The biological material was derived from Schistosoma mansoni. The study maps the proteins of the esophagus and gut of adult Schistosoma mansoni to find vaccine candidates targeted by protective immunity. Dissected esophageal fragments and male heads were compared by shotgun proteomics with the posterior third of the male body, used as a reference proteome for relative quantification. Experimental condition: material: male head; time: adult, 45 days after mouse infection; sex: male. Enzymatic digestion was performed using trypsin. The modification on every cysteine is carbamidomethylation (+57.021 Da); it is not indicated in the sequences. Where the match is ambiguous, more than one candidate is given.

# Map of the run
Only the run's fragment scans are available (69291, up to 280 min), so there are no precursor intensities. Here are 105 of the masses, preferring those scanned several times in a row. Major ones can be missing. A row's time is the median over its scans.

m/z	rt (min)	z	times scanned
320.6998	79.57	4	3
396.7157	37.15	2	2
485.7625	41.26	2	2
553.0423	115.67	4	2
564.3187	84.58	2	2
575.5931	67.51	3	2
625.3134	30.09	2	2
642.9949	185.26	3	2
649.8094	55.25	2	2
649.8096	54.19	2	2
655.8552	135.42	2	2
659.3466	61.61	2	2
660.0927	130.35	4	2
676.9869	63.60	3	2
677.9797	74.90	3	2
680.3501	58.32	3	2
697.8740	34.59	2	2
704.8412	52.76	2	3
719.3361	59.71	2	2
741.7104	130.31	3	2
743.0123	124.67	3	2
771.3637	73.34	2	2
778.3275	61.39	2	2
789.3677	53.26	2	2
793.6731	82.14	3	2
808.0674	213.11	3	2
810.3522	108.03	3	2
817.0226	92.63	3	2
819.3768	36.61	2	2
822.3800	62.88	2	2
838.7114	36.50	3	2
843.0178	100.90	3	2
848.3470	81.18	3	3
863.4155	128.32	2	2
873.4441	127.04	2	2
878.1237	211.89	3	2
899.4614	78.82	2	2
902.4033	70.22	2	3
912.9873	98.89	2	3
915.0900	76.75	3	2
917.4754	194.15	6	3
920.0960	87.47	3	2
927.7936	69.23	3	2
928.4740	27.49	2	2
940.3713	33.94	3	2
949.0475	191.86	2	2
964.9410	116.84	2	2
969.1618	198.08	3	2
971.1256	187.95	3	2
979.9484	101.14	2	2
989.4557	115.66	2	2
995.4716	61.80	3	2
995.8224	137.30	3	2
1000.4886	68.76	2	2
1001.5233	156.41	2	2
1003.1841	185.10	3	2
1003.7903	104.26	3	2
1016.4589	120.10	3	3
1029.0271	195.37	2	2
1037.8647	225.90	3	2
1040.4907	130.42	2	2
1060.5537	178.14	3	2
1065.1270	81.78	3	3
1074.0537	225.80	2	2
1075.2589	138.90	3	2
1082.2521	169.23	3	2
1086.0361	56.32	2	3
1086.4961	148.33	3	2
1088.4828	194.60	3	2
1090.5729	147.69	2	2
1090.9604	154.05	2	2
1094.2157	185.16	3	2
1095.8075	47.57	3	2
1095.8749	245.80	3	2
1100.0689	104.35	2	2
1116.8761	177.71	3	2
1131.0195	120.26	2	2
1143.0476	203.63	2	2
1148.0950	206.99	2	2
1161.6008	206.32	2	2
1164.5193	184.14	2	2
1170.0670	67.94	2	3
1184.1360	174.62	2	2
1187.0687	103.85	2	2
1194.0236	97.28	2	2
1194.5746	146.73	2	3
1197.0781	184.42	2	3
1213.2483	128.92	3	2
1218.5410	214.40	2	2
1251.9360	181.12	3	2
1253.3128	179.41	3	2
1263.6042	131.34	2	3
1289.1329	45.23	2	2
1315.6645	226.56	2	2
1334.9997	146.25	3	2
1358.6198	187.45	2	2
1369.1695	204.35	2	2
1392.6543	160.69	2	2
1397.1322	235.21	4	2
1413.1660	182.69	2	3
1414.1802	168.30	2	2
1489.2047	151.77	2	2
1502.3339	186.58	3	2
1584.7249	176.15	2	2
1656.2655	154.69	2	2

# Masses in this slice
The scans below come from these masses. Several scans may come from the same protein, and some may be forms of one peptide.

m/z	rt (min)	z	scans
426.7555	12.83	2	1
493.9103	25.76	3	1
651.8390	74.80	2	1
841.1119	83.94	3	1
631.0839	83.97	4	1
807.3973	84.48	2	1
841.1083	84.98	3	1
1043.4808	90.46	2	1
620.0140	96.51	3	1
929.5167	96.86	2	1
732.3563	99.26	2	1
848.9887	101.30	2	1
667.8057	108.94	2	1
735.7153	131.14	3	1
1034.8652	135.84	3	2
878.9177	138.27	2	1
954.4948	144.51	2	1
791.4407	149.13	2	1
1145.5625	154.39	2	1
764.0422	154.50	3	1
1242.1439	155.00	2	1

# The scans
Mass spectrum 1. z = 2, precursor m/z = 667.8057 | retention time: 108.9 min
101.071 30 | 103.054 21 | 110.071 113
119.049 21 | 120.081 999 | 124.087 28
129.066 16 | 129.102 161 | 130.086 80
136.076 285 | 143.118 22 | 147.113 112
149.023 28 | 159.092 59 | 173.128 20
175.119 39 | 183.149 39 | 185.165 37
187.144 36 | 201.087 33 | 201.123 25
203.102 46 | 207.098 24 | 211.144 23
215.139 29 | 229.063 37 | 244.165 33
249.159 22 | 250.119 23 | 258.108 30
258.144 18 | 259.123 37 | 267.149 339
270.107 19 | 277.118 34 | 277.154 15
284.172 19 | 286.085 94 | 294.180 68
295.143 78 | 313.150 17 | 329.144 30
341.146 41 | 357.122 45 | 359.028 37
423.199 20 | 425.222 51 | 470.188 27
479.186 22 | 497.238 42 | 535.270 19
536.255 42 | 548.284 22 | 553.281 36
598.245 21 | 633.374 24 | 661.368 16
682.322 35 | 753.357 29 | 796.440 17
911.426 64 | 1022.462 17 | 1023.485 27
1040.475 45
Identified fragments: 101.071 immonium Q; 120.081 immonium F; 129.102 y(1)-H2O; 130.086 y(1)-NH3; 147.113 y(1); 201.087 int. AE; 258.108 int. EQ; 267.149 a(2); 277.118 int. FE; 277.154 y(2)-NH3; 294.180 y(2); 295.143 b(2); 329.144 int. AEQ; 425.222 y(3); 535.270 y(4)-H2O; 536.255 y(4)-NH3; 553.281 y(4); 682.322 y(5); 753.357 y(6); 911.426 y(8); 1022.462 y(9)-H2O; 1040.475 y(9)
Assignment: FFEGTAEQMFK (very strong)
From: hydroxyacylglutathione hydrolase (G4VRK1)

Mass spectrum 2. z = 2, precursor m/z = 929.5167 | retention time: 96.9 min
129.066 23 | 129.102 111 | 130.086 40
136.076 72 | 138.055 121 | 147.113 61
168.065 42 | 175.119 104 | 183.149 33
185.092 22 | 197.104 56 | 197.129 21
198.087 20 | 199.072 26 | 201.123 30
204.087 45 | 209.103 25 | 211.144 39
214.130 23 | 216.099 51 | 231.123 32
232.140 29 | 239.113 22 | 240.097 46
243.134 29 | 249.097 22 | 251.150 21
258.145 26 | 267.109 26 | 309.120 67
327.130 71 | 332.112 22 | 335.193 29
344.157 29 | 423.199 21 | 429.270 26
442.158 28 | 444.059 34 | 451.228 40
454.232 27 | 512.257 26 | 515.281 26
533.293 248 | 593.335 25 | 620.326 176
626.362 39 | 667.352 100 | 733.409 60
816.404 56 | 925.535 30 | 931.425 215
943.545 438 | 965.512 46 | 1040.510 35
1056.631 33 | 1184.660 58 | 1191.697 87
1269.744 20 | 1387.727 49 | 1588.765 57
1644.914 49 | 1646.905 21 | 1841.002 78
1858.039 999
Identified fragments: 175.119 y(1); 197.104 b(2)-NH3; 214.130 b(2); 232.140 y(2); 344.157 y(3)-NH3; 667.352 b(6); 965.512 y(9); 1184.660 b(11); 1191.697 y(11); 1644.914 y(15); 1858.039 precursor
Assignment: GRPQLDIIGPHLISEGR (strong)
From: Serine/threonine-protein phosphatase (Q9NFN2)
Probable second peptide in the scan: ESQQSDEIPLLSPTSTK, 2+, precursor 930.47. Ions: 147.113 y(1); 335.193 y(3); 533.293 y(5); 620.326 y(6); 733.409 y(7); 943.545 y(9); 1056.631 y(10); 1387.727 y(13)

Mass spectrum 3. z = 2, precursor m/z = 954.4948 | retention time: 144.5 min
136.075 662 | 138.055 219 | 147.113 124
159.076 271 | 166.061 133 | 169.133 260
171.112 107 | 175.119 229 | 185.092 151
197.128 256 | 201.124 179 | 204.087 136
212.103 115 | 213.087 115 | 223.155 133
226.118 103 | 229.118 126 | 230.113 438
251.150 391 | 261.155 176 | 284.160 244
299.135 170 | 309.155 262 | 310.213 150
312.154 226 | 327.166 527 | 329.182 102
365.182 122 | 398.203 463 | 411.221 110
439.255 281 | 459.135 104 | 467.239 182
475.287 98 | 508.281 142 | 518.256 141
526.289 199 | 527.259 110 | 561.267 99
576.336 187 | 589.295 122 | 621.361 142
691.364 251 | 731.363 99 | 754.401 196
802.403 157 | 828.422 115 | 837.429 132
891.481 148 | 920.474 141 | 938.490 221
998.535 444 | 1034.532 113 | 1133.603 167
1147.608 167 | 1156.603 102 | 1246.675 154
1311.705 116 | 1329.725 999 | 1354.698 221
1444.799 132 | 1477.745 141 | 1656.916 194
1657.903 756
Identified fragments: 136.075 immonium Y; 147.113 y(1); 159.076 b(2); 212.103 b(3)-H2O; 230.113 b(3); 261.155 y(2); 284.160 int. SVP; 310.213 int. PVL; 329.182 int. TIN; 439.255 int. PVLE; 475.287 y(4); 526.289 int. PVLES; 561.267 b(6)-H2O; 576.336 y(5); 691.364 y(6); 891.481 y(8); 1133.603 y(10); 1311.705 y(12)-H2O; 1329.725 y(12)
Assignment: TGAYSVPVLESIDTTINK (strong)
From: RNA helicase (A0A3Q0KVF3)

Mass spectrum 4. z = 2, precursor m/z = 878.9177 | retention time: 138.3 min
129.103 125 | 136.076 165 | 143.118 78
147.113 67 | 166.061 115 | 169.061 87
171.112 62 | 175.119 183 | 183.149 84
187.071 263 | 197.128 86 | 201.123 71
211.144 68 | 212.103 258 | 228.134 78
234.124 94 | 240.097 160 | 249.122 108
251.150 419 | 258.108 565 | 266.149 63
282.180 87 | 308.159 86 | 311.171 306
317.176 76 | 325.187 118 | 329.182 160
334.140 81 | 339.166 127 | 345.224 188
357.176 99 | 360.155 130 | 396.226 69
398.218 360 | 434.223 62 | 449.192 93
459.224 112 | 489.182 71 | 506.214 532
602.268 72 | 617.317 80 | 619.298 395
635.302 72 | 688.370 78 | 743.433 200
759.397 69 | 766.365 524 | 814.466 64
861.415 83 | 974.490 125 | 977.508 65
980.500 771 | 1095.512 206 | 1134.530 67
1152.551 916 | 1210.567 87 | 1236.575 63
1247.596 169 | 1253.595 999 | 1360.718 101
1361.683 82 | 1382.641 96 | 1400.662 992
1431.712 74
Identified fragments: 143.118 int. AV-CO; 169.061 b(2)-H2O; 171.112 int. AV; 175.119 y(1); 187.071 b(2); 228.134 int. GAV; 240.097 b(3)-H2O; 249.122 int. FT; 258.108 b(3); 329.182 a(4); 339.166 b(4)-H2O; 357.176 b(4); 449.192 y(4); 489.182 y(5)-NH3; 506.214 y(5); 602.268 y(6)-NH3; 619.298 y(6); 766.365 y(7); 980.500 y(9); 1134.530 y(11)-H2O; 1152.551 y(11); 1236.575 y(12)-NH3; 1253.595 y(12); 1382.641 y(13)-H2O; 1400.662 y(13)
Assignment: EGAVFTGDTLFLGGCGR (very strong)
From: hydroxyacylglutathione hydrolase (G4VRK1)

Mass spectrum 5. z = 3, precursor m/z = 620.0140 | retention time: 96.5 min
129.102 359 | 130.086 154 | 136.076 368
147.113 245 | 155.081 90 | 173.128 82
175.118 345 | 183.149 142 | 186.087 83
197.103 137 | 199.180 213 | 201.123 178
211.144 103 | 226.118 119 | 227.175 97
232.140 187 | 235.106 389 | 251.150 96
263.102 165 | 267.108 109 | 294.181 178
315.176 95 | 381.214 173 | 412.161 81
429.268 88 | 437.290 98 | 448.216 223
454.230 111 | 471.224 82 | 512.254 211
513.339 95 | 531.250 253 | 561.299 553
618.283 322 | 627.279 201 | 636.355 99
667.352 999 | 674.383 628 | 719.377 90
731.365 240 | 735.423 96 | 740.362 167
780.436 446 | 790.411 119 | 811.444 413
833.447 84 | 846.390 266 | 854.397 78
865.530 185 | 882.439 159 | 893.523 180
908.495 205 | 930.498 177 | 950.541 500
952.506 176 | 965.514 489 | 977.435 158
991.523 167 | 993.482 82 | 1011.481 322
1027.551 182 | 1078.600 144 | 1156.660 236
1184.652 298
The same neutral mass as scan 2, at another charge and at about the same time. The peaks in common include that scan's b(6), b(11), y(1), y(2) and y(9).
Identified fragments: 155.081 int. GP; 173.128 int. IS-CO; 175.118 y(1); 197.103 b(2)-NH3; 199.180 int. II-CO; 201.123 int. IS; 226.118 int. PQ; 227.175 int. II; 232.140 y(2); 251.150 int. HL; 448.216 y(4); 454.230 int. PQLD; 561.299 y(5); 667.352 b(6); 674.383 y(6); 780.436 b(7); 811.444 y(7); 865.530 a(8); 893.523 b(8); 908.495 y(8); 950.541 b(9); 965.514 y(9); 1078.600 y(10); 1156.660 a(11); 1184.652 b(11)
Assignment: GRPQLDIIGPHLISEGR (very strong)
From: Serine/threonine-protein phosphatase (Q9NFN2)

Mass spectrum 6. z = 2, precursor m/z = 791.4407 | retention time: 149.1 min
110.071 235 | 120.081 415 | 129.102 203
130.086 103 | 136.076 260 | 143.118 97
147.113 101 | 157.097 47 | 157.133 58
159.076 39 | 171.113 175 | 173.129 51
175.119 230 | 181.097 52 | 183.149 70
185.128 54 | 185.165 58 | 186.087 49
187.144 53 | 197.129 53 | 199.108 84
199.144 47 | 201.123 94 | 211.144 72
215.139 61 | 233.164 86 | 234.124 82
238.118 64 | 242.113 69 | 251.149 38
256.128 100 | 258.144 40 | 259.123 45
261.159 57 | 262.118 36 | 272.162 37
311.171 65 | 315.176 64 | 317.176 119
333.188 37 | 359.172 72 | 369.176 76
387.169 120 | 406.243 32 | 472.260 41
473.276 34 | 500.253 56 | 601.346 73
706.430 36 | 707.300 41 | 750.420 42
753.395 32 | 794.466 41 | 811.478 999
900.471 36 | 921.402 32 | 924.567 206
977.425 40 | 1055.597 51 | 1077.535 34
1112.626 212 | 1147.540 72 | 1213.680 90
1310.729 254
Identified fragments: 143.118 a(2); 171.113 b(2); 175.119 y(1); 186.087 int. AGG; 238.118 int. PTG-H2O; 256.128 int. PTG; 272.162 b(3); 387.169 int. PTGM; 406.243 y(9)²⁺; 473.276 y(5); 500.253 int. PTGML; 601.346 y(7); 753.395 b(8)-H2O; 794.466 y(9)-NH3; 811.478 y(9); 924.567 y(10); 1055.597 y(11); 1112.626 y(12); 1213.680 y(13); 1310.729 y(14)
Assignment: GLTPTGMLPLGALAGGR (very strong)
From: Serine/threonine-protein phosphatase (Q9NFN2)

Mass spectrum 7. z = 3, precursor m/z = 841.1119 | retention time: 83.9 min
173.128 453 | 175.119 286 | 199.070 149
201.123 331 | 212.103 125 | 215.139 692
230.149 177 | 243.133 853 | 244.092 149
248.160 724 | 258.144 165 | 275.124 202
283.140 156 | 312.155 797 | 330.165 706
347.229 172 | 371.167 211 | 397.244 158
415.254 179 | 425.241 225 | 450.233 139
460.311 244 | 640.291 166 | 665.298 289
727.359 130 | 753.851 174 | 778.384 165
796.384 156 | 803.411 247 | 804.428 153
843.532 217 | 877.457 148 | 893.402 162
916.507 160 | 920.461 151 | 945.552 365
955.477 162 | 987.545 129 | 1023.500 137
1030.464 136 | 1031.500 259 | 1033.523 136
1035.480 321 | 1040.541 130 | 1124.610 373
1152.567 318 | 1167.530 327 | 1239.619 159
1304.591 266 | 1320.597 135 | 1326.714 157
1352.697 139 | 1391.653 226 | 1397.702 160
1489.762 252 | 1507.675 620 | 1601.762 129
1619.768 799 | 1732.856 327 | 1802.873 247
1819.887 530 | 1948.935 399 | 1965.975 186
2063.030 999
Identified fragments: 215.139 a(2); 230.149 y(2)-H2O; 243.133 b(2); 248.160 y(2); 312.155 b(3)-H2O; 330.165 b(3); 347.229 y(3); 415.254 int. SILT; 425.241 b(4)-H2O; 460.311 y(4); 803.411 b(14)²⁺; 916.507 y(9); 987.545 y(10); 1031.500 b(19)²⁺; 1124.610 y(11); 1239.619 y(12); 1352.697 y(13); 1397.702 b(12); 1489.762 y(14); 1948.935 y(18)-NH3; 1965.975 y(18)
Assignment: LESILTTHHHLDHAGGNLDLVTK (very strong)
From: hydroxyacylglutathione hydrolase (G4VRK1)

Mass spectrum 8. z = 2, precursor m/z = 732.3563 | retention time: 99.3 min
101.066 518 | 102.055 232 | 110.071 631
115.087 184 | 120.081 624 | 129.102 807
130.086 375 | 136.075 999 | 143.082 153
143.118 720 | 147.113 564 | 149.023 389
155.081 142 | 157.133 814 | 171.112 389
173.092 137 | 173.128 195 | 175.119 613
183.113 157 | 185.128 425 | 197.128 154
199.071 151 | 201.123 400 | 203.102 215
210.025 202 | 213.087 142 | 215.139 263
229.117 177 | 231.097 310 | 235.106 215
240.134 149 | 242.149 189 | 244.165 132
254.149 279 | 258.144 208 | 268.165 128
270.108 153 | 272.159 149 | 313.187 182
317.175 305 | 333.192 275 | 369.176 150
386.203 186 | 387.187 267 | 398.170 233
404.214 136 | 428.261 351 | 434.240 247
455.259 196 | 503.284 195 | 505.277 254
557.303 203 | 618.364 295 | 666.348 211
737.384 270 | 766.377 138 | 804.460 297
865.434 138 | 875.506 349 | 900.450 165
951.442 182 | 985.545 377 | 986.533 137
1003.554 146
Identified fragments: 102.055 immonium E; 129.102 y(1)-H2O; 130.086 y(1)-NH3; 136.075 immonium Y; 143.118 a(2); 147.113 y(1); 171.112 b(2); 244.165 a(3); 254.149 b(3)-H2O; 258.144 y(2)-H2O; 272.159 b(3); 386.203 y(3)-H2O; 387.187 y(3)-NH3; 398.170 int. YYA; 404.214 y(3); 503.284 y(4); 666.348 y(5); 737.384 y(6); 900.450 y(7)
Assignment: GITEYYAYVQEK (very strong)
From: RNA helicase (A0A3Q0KVF3)

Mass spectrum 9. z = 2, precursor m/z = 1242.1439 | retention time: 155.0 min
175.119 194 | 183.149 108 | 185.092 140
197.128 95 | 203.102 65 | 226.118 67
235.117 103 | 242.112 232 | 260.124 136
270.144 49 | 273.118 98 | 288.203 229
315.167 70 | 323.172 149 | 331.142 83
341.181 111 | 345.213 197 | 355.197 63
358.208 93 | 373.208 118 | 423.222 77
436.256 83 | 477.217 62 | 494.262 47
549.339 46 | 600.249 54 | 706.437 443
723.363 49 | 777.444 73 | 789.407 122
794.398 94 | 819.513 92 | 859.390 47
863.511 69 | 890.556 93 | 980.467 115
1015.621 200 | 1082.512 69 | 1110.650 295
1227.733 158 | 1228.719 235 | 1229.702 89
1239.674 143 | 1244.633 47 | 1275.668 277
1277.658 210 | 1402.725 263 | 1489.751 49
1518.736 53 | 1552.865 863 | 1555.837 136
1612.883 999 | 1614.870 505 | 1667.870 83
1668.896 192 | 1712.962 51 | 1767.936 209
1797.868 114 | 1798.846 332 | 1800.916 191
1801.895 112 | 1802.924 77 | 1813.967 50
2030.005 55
Identified fragments: no ion series assigned
Assignment: none found

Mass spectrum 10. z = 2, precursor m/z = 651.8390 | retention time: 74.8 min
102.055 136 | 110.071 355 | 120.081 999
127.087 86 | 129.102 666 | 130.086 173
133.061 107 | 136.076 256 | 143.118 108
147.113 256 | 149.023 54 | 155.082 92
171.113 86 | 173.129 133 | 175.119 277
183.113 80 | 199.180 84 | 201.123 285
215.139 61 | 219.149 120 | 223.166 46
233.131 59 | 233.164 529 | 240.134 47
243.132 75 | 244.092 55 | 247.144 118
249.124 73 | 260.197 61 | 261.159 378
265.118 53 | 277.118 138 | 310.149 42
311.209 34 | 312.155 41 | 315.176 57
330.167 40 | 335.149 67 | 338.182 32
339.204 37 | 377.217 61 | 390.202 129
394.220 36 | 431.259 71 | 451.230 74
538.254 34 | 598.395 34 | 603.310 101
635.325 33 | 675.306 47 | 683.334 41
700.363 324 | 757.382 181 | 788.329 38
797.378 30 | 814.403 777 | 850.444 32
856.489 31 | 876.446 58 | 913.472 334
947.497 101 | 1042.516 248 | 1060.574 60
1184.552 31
Identified fragments: 102.055 immonium E; 120.081 immonium F; 127.087 int. GP-CO; 155.082 int. GP; 175.119 y(1); 233.164 a(2); 249.124 int. FE-CO; 261.159 b(2); 277.118 int. FE; 377.217 y(3); 390.202 b(3); 603.310 b(6); 683.334 y(6)-NH3; 700.363 b(7); 757.382 y(7); 797.378 y(8)-NH3; 814.403 y(8); 913.472 y(9); 1042.516 y(10)
Assignment: LFEVGGPPETTR (very strong)
From: Serine/threonine-protein phosphatase (Q9NFN2)

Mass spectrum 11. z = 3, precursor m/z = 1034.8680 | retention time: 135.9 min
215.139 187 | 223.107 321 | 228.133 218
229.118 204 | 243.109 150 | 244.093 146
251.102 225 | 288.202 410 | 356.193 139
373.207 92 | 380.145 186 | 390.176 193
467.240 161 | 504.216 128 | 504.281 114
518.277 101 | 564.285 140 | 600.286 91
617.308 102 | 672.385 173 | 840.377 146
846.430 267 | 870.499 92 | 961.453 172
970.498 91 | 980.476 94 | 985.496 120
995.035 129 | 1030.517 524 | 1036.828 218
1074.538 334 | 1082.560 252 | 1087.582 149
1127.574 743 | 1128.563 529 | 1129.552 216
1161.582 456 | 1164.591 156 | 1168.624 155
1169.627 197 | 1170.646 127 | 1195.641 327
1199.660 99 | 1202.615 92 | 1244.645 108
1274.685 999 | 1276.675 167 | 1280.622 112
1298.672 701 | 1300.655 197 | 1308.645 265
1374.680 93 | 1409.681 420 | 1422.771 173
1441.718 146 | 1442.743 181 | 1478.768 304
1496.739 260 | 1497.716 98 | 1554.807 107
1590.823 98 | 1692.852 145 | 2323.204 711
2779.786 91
Identified fragments: 288.202 y(2); 356.193 int. QNI; 390.176 b(3); 467.240 y(8)²⁺; 504.216 b(4); 564.285 y(10)²⁺; 600.286 b(5)-NH3; 617.308 b(5); 846.430 y(7); 1030.517 y(9); 1127.574 y(10); 1128.563 b(20)²⁺; 1280.622 b(11)-NH3; 1441.718 y(13); 1554.807 y(14)
Assignment: NFQNIYPPSHVLHLSNIPPSVTENDIR at M+1 (strong)
From: Putative polypyrimidine tract binding protein (A0A3Q0KEH4)

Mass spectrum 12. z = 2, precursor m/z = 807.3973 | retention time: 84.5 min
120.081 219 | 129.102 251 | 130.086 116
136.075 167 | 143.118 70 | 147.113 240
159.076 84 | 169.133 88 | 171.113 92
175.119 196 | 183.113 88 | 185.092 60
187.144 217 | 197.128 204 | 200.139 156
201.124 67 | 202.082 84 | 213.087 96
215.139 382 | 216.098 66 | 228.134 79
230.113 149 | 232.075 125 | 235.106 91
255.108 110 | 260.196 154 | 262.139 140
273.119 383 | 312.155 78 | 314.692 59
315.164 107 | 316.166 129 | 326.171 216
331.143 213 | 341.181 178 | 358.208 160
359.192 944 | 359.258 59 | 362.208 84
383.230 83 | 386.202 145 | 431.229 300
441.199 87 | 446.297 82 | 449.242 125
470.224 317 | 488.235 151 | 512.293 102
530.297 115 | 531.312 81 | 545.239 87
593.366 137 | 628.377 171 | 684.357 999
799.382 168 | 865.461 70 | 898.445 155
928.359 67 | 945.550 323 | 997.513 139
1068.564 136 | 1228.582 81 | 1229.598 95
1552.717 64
Identified fragments: 129.102 y(1)-H2O; 130.086 y(1)-NH3; 143.118 int. AV-CO; 147.113 y(1); 159.076 b(2); 169.133 int. PV-CO; 171.113 int. AV; 185.092 int. DP-CO; 197.128 int. PV; 200.139 int. NI-CO; 202.082 int. SN; 213.087 int. DP; 228.134 int. NI; 232.075 int. CA; 255.108 b(3)-H2O; 262.139 y(2); 273.119 b(3); 312.155 int. VDP; 315.164 int. SNI; 326.171 int. PVE; 331.143 int. CAV; 341.181 y(3)-H2O; 358.208 a(4); 359.192 y(3); 386.202 b(4); 441.199 int. DPVE; 470.224 y(4)-H2O; 488.235 y(4); 684.357 y(6); 799.382 y(7); 898.445 y(8); 997.513 y(9); 1068.564 y(10); 1228.582 y(11)
Assignment: ASNICAVVDPVEPDK (very strong)
From: hydroxyacylglutathione hydrolase (G4VRK1)

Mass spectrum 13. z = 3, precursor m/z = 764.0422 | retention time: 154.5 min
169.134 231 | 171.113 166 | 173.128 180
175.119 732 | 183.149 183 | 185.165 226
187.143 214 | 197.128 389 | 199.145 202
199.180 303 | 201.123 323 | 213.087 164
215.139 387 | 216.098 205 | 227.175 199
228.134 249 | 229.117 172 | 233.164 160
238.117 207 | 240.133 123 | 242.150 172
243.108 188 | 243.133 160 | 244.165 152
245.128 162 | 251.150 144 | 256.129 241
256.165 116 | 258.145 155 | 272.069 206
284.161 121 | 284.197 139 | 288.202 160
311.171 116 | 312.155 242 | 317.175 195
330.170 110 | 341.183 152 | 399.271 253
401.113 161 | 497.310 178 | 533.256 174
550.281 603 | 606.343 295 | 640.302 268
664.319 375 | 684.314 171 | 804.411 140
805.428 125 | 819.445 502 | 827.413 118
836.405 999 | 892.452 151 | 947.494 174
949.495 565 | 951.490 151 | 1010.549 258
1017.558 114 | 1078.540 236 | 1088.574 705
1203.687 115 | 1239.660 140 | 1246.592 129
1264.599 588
Identified fragments: 175.119 y(1); 238.117 int. PGT-H2O; 240.133 int. ASV-H2O; 245.128 a(3); 256.129 int. PGT; 258.145 int. ASV; 284.161 int. SVP; 341.183 int. SVPG; 533.256 y(4)-NH3; 550.281 y(4); 640.302 b(7)-H2O; 664.319 y(5); 836.405 y(7); 949.495 y(8); 1078.540 y(9); 1246.592 y(11)-H2O; 1264.599 y(11)
Assignment: ASNQASVPGTIGEELATNPFMR (strong)
From: hydroxyacylglutathione hydrolase (G4VRK1)

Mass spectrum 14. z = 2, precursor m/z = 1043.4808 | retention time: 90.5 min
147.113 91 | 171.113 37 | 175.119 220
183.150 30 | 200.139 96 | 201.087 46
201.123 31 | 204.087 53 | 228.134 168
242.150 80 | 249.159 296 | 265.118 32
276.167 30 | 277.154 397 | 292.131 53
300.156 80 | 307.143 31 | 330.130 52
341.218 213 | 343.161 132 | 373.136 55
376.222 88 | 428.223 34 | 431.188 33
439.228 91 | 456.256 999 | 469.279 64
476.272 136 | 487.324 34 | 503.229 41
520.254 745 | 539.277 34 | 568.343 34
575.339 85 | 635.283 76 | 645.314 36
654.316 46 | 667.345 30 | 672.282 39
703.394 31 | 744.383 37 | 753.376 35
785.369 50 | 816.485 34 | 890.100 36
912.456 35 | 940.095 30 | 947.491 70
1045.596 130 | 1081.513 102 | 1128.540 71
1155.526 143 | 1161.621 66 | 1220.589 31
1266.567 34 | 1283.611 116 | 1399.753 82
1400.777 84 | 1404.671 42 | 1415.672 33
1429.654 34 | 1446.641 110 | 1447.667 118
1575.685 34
Identified fragments: 175.119 y(1); 249.159 a(2); 276.167 y(2); 277.154 b(2); 300.156 int. VAE; 343.161 int. NLD; 376.222 b(3); 456.256 y(4)-CH4SO; 503.229 y(4)-NH3; 520.254 y(4); 635.283 y(5); 912.456 y(8)-CH4SO
Assignment: LYVAEYQNENNLDPM(+15.99)TR (strong)
From: RNA helicase (A0A3Q0KVF3)

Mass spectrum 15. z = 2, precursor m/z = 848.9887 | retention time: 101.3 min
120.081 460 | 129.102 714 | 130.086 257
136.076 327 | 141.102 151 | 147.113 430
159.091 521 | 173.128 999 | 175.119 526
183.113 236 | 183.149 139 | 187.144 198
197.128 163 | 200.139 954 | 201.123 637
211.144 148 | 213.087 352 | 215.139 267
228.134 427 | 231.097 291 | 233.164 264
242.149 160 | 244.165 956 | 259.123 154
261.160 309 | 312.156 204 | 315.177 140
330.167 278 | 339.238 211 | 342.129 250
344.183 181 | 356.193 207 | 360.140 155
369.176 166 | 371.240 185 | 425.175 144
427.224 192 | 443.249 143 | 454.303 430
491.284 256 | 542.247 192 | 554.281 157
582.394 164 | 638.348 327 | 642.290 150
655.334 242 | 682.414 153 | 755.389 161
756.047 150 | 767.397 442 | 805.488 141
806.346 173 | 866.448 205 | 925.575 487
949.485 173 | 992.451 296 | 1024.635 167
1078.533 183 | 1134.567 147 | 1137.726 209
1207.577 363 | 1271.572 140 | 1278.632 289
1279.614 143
Identified fragments: 129.102 y(1)-H2O; 130.086 y(1)-NH3; 147.113 y(1); 173.128 a(2); 183.113 b(2)-H2O; 201.123 b(2); 244.165 y(2); 312.156 b(3)-H2O; 330.167 b(3); 339.238 y(3)-H2O; 342.129 int. ETE-H2O; 344.183 int. TEL; 360.140 int. ETE; 443.249 int. TELV; 454.303 y(4); 542.247 b(5)-H2O; 582.394 y(5); 655.334 b(6)-H2O; 925.575 y(8); 1024.635 y(9); 1137.726 y(10)
Assignment: TVETELVTEIKPIPK (very strong)
From: RNA helicase (A0A3Q0KVF3)
Probable second peptide in the scan: NIQAEEM(+15.99)VEFSSGLK, 2+, precursor 849.41. Ions: 228.134 b(2); 356.193 b(3); 491.284 y(5); 638.348 y(6); 767.397 y(7)

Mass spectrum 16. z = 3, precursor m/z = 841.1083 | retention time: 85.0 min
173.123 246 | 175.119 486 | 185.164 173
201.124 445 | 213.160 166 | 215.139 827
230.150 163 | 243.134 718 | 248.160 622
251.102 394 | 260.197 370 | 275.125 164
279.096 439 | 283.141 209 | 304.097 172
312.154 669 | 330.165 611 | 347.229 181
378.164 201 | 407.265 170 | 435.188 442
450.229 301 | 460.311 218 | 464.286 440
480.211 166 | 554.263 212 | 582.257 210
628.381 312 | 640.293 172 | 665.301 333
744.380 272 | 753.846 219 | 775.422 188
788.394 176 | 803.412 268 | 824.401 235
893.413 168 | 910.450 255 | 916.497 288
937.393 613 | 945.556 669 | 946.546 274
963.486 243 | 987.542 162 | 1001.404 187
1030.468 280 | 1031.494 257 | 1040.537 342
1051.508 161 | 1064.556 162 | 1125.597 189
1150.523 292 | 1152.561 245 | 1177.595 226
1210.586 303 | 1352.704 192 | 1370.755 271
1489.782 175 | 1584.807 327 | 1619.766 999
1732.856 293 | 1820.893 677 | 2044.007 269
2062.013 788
Same precursor as scan 7. Shared peaks include that scan's b(19)²⁺, y(2), y(3), y(4), y(9), y(10), y(13) and y(14).
Identified fragments: 215.139 a(2); 230.150 y(2)-H2O; 243.134 b(2); 248.160 y(2); 312.154 b(3)-H2O; 330.165 b(3); 347.229 y(3); 460.311 y(4); 803.412 b(14)²⁺; 916.497 y(9); 987.542 y(10); 1031.494 b(19)²⁺; 1352.704 y(13); 1489.782 y(14); 2044.007 b(19)-H2O; 2062.013 b(19)
Assignment: LESILTTHHHLDHAGGNLDLVTK (strong)
From: hydroxyacylglutathione hydrolase (G4VRK1)

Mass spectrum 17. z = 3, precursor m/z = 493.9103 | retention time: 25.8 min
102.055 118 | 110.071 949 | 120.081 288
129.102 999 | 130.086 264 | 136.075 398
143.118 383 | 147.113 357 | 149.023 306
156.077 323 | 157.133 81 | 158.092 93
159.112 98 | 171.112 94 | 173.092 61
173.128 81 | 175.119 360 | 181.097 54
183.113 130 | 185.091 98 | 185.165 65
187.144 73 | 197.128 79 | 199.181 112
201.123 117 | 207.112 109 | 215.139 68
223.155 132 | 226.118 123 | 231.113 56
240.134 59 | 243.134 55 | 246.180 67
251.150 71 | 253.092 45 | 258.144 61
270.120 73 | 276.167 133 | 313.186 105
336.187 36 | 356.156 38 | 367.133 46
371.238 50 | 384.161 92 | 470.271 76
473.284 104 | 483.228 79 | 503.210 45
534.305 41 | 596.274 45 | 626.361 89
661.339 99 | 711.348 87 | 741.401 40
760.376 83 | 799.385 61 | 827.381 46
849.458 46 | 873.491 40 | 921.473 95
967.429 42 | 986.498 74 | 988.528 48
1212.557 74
Identified fragments: 102.055 immonium E; 110.071 immonium H; 143.118 a(2); 156.077 y(1); 171.112 b(2); 253.092 y(2)-NH3; 270.120 y(2); 313.186 int. VVN; 356.156 int. PSGN; 367.133 y(3)-NH3; 384.161 y(3); 483.228 y(4); 711.348 y(6); 1212.557 y(11)
Assignment: GLPSGNKDEVVNNH (very strong)
From: RNA helicase (A0A3Q0KVF3)

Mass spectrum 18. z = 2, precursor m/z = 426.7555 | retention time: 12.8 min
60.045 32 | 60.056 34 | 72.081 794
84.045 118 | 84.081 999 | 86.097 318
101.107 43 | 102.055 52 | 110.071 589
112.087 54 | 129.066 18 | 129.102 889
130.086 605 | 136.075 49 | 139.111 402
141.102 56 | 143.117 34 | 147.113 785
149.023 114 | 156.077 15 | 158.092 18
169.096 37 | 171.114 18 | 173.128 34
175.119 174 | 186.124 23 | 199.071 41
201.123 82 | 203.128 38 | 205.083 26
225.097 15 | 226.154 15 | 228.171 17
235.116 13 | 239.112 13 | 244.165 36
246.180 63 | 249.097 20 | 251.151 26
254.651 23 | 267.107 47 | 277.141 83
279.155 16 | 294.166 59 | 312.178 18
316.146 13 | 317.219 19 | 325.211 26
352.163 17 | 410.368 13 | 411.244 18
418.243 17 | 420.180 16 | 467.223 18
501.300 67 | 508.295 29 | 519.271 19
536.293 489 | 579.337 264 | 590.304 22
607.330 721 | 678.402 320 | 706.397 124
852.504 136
Identified fragments: 72.081 immonium V; 84.045 immonium E-H2O; 84.081 immonium K-NH3; 86.097 immonium L/I; 101.107 immonium K; 102.055 immonium E; 110.071 immonium H; 112.087 immonium R-NH3; 129.102 y(1)-H2O; 130.086 y(1)-NH3; 143.117 int. AV-CO; 147.113 y(1); 171.114 int. AV; 228.171 y(2)-H2O; 246.180 y(2); 277.141 b(2)-NH3; 294.166 b(2); 317.219 y(3); 418.243 precursor-NH3²⁺; 508.295 a(4); 519.271 b(4)-NH3; 536.293 b(4); 579.337 a(5); 590.304 b(5)-NH3; 607.330 b(5); 678.402 a(6); 706.397 b(6); 852.504 precursor
Assignment: HRLEAVK (strong)
From: hydroxyacylglutathione hydrolase (G4VRK1)

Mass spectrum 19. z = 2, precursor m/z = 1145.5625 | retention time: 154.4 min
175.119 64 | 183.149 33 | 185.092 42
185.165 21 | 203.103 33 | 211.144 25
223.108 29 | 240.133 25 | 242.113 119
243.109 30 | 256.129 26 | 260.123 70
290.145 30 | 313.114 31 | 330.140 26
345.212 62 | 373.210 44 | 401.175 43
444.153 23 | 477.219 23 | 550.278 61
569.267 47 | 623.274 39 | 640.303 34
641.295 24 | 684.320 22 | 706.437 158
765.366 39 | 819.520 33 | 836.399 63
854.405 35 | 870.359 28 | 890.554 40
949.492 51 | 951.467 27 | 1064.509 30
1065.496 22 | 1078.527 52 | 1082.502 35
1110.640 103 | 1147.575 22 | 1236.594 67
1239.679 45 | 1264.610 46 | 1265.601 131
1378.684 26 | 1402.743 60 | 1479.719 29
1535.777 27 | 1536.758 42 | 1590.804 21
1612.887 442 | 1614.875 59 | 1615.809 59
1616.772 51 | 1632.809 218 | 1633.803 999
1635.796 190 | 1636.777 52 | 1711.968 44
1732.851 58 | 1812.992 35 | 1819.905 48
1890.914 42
Same neutral mass as scan 13, at another charge and at about the same time. Recurring here: scan 13's y(1), y(4), y(7), y(8), y(9) and y(11).
Identified fragments: 175.119 y(1); 401.175 b(4); 550.278 y(4); 640.303 b(7)-H2O; 641.295 b(7)-NH3; 765.366 y(6); 836.399 y(7); 949.492 y(8); 1078.527 y(9); 1264.610 y(11); 1535.777 y(14); 1615.809 y(15)-NH3; 1632.809 y(15); 1819.905 b(19)-H2O
Assignment: ASNQASVPGTIGEELATNPFMR (strong)
From: hydroxyacylglutathione hydrolase (G4VRK1)

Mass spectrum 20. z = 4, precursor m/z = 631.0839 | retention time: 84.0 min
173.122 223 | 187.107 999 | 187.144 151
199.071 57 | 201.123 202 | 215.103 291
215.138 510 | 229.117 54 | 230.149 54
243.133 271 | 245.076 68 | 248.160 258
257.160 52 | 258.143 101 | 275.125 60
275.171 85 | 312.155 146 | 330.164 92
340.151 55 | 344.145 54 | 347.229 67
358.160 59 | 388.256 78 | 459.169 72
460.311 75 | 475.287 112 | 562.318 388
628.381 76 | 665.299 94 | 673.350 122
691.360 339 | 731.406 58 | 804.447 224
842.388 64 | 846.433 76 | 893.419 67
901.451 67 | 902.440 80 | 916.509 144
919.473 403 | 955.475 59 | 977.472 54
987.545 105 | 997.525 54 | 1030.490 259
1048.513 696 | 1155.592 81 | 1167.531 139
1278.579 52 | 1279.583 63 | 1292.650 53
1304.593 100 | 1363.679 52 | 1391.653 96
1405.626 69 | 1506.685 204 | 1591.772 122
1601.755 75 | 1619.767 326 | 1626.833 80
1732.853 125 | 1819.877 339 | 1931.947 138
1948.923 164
Same neutral mass as scan 16, in a different charge state. Shared peaks include scan 16's b(2), b(3), y(2), y(3), y(4), y(9) and y(10).
Identified fragments: 215.138 a(2); 230.149 y(2)-H2O; 243.133 b(2); 248.160 y(2); 312.155 b(3)-H2O; 330.164 b(3); 347.229 y(3); 460.311 y(4); 916.509 y(9); 987.545 y(10); 1626.833 y(15)
Assignment: LESILTTHHHLDHAGGNLDLVTK (strong)
From: hydroxyacylglutathione hydrolase (G4VRK1)
Probable second peptide in the scan: DVEDLESSLQK, 2+, precursor 631.81. Ions: 215.103 b(2); 275.171 y(2); 344.145 b(3); 388.256 y(3); 459.169 b(4); 475.287 y(4); 562.318 y(5); 691.360 y(6); 804.447 y(7); 919.473 y(8); 1048.513 y(9)

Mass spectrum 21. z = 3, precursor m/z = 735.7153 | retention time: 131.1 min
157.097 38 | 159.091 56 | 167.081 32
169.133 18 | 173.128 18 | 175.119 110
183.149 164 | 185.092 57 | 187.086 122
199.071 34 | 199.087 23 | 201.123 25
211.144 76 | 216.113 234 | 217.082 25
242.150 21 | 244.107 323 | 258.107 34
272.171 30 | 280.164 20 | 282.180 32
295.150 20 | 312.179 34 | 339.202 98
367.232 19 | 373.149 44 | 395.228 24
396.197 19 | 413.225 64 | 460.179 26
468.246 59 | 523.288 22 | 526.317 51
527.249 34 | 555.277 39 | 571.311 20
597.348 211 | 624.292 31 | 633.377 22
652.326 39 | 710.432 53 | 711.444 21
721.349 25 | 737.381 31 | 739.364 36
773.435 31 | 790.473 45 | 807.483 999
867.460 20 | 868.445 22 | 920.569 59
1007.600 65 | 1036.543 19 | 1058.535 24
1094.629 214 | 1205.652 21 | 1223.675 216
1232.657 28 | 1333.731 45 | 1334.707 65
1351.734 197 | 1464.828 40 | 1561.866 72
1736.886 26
Identified fragments: 157.097 int. SP-CO; 159.091 immonium W; 167.081 int. SP-H2O; 173.128 int. SI-CO; 175.119 y(1); 183.149 int. PI-CO; 185.092 int. SP; 199.071 int. ES-H2O; 201.123 int. SI; 211.144 int. PI; 216.113 a(2); 217.082 int. ES; 242.150 int. IQ; 244.107 b(2); 258.107 int. QE; 282.180 int. PIA; 295.150 y(2)-NH3; 312.179 y(2); 339.202 int. PIQ; 373.149 b(3); 395.228 int. PSPI; 396.197 y(3)-NH3; 413.225 y(3); 460.179 b(4); 468.246 int. PIQE; 523.288 int. PSPIQ; 526.317 y(4); 555.277 int. PIQES; 597.348 y(5); 652.326 int. PSPIQE; 710.432 y(6); 807.483 y(7); 920.569 y(8); 1007.600 y(9); 1094.629 y(10); 1205.652 y(11)-H2O; 1223.675 y(11); 1333.731 y(12)-H2O; 1334.707 y(12)-NH3; 1351.734 y(12); 1464.828 y(13); 1561.866 y(14)
Assignment: GWESPSPIQESSIPIALTHR (very strong)
From: RNA helicase (A0A3Q0KVF3)

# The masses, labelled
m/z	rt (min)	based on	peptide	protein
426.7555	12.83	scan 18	HRLEAVK	hydroxyacylglutathione hydrolase (G4VRK1)
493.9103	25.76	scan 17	GLPSGNKDEVVNNH	RNA helicase (A0A3Q0KVF3)
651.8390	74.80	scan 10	LFEVGGPPETTR	Serine/threonine-protein phosphatase (Q9NFN2)
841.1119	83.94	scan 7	LESILTTHHHLDHAGGNLDLVTK	hydroxyacylglutathione hydrolase (G4VRK1)
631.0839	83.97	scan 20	LESILTTHHHLDHAGGNLDLVTK	hydroxyacylglutathione hydrolase (G4VRK1)
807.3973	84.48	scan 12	ASNICAVVDPVEPDK	hydroxyacylglutathione hydrolase (G4VRK1)
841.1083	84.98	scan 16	LESILTTHHHLDHAGGNLDLVTK	hydroxyacylglutathione hydrolase (G4VRK1)
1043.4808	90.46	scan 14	LYVAEYQNENNLDPM(+15.99)TR	RNA helicase (A0A3Q0KVF3)
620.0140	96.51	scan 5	GRPQLDIIGPHLISEGR	Serine/threonine-protein phosphatase (Q9NFN2)
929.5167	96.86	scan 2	GRPQLDIIGPHLISEGR	Serine/threonine-protein phosphatase (Q9NFN2)
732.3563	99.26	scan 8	GITEYYAYVQEK	RNA helicase (A0A3Q0KVF3)
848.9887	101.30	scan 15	TVETELVTEIKPIPK	RNA helicase (A0A3Q0KVF3)
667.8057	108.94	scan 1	FFEGTAEQMFK	hydroxyacylglutathione hydrolase (G4VRK1)
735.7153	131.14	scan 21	GWESPSPIQESSIPIALTHR	RNA helicase (A0A3Q0KVF3)
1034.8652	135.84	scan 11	NFQNIYPPSHVLHLSNIPPSVTENDIR at M+1	Putative polypyrimidine tract binding protein (A0A3Q0KEH4)
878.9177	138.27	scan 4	EGAVFTGDTLFLGGCGR	hydroxyacylglutathione hydrolase (G4VRK1)
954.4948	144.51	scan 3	TGAYSVPVLESIDTTINK	RNA helicase (A0A3Q0KVF3)
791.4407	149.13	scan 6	GLTPTGMLPLGALAGGR	Serine/threonine-protein phosphatase (Q9NFN2)
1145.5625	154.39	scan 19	ASNQASVPGTIGEELATNPFMR	hydroxyacylglutathione hydrolase (G4VRK1)
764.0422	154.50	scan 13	ASNQASVPGTIGEELATNPFMR	hydroxyacylglutathione hydrolase (G4VRK1)
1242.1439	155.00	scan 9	no label	-

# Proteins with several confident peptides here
- Scans 1, 4, 7, 12, 13, 16, 18, 19 and 20: 6 peptides of hydroxyacylglutathione hydrolase (G4VRK1). These scans cover residues 21-35, 47-69, 133-160, 201-207 and 211-232 of its 261 residues.
- Scans 2, 5, 6 and 10: 3 peptides of Serine/threonine-protein phosphatase (Q9NFN2). These scans cover residues 36-52, 98-109 and 421-437 of its 644 residues.
- Scans 3, 8, 14, 15, 17 and 21: 6 peptides of RNA helicase (A0A3Q0KVF3). These scans cover residues 60-79, 92-109, 252-263, 392-406, 412-428 and 436-449 of its 449 residues.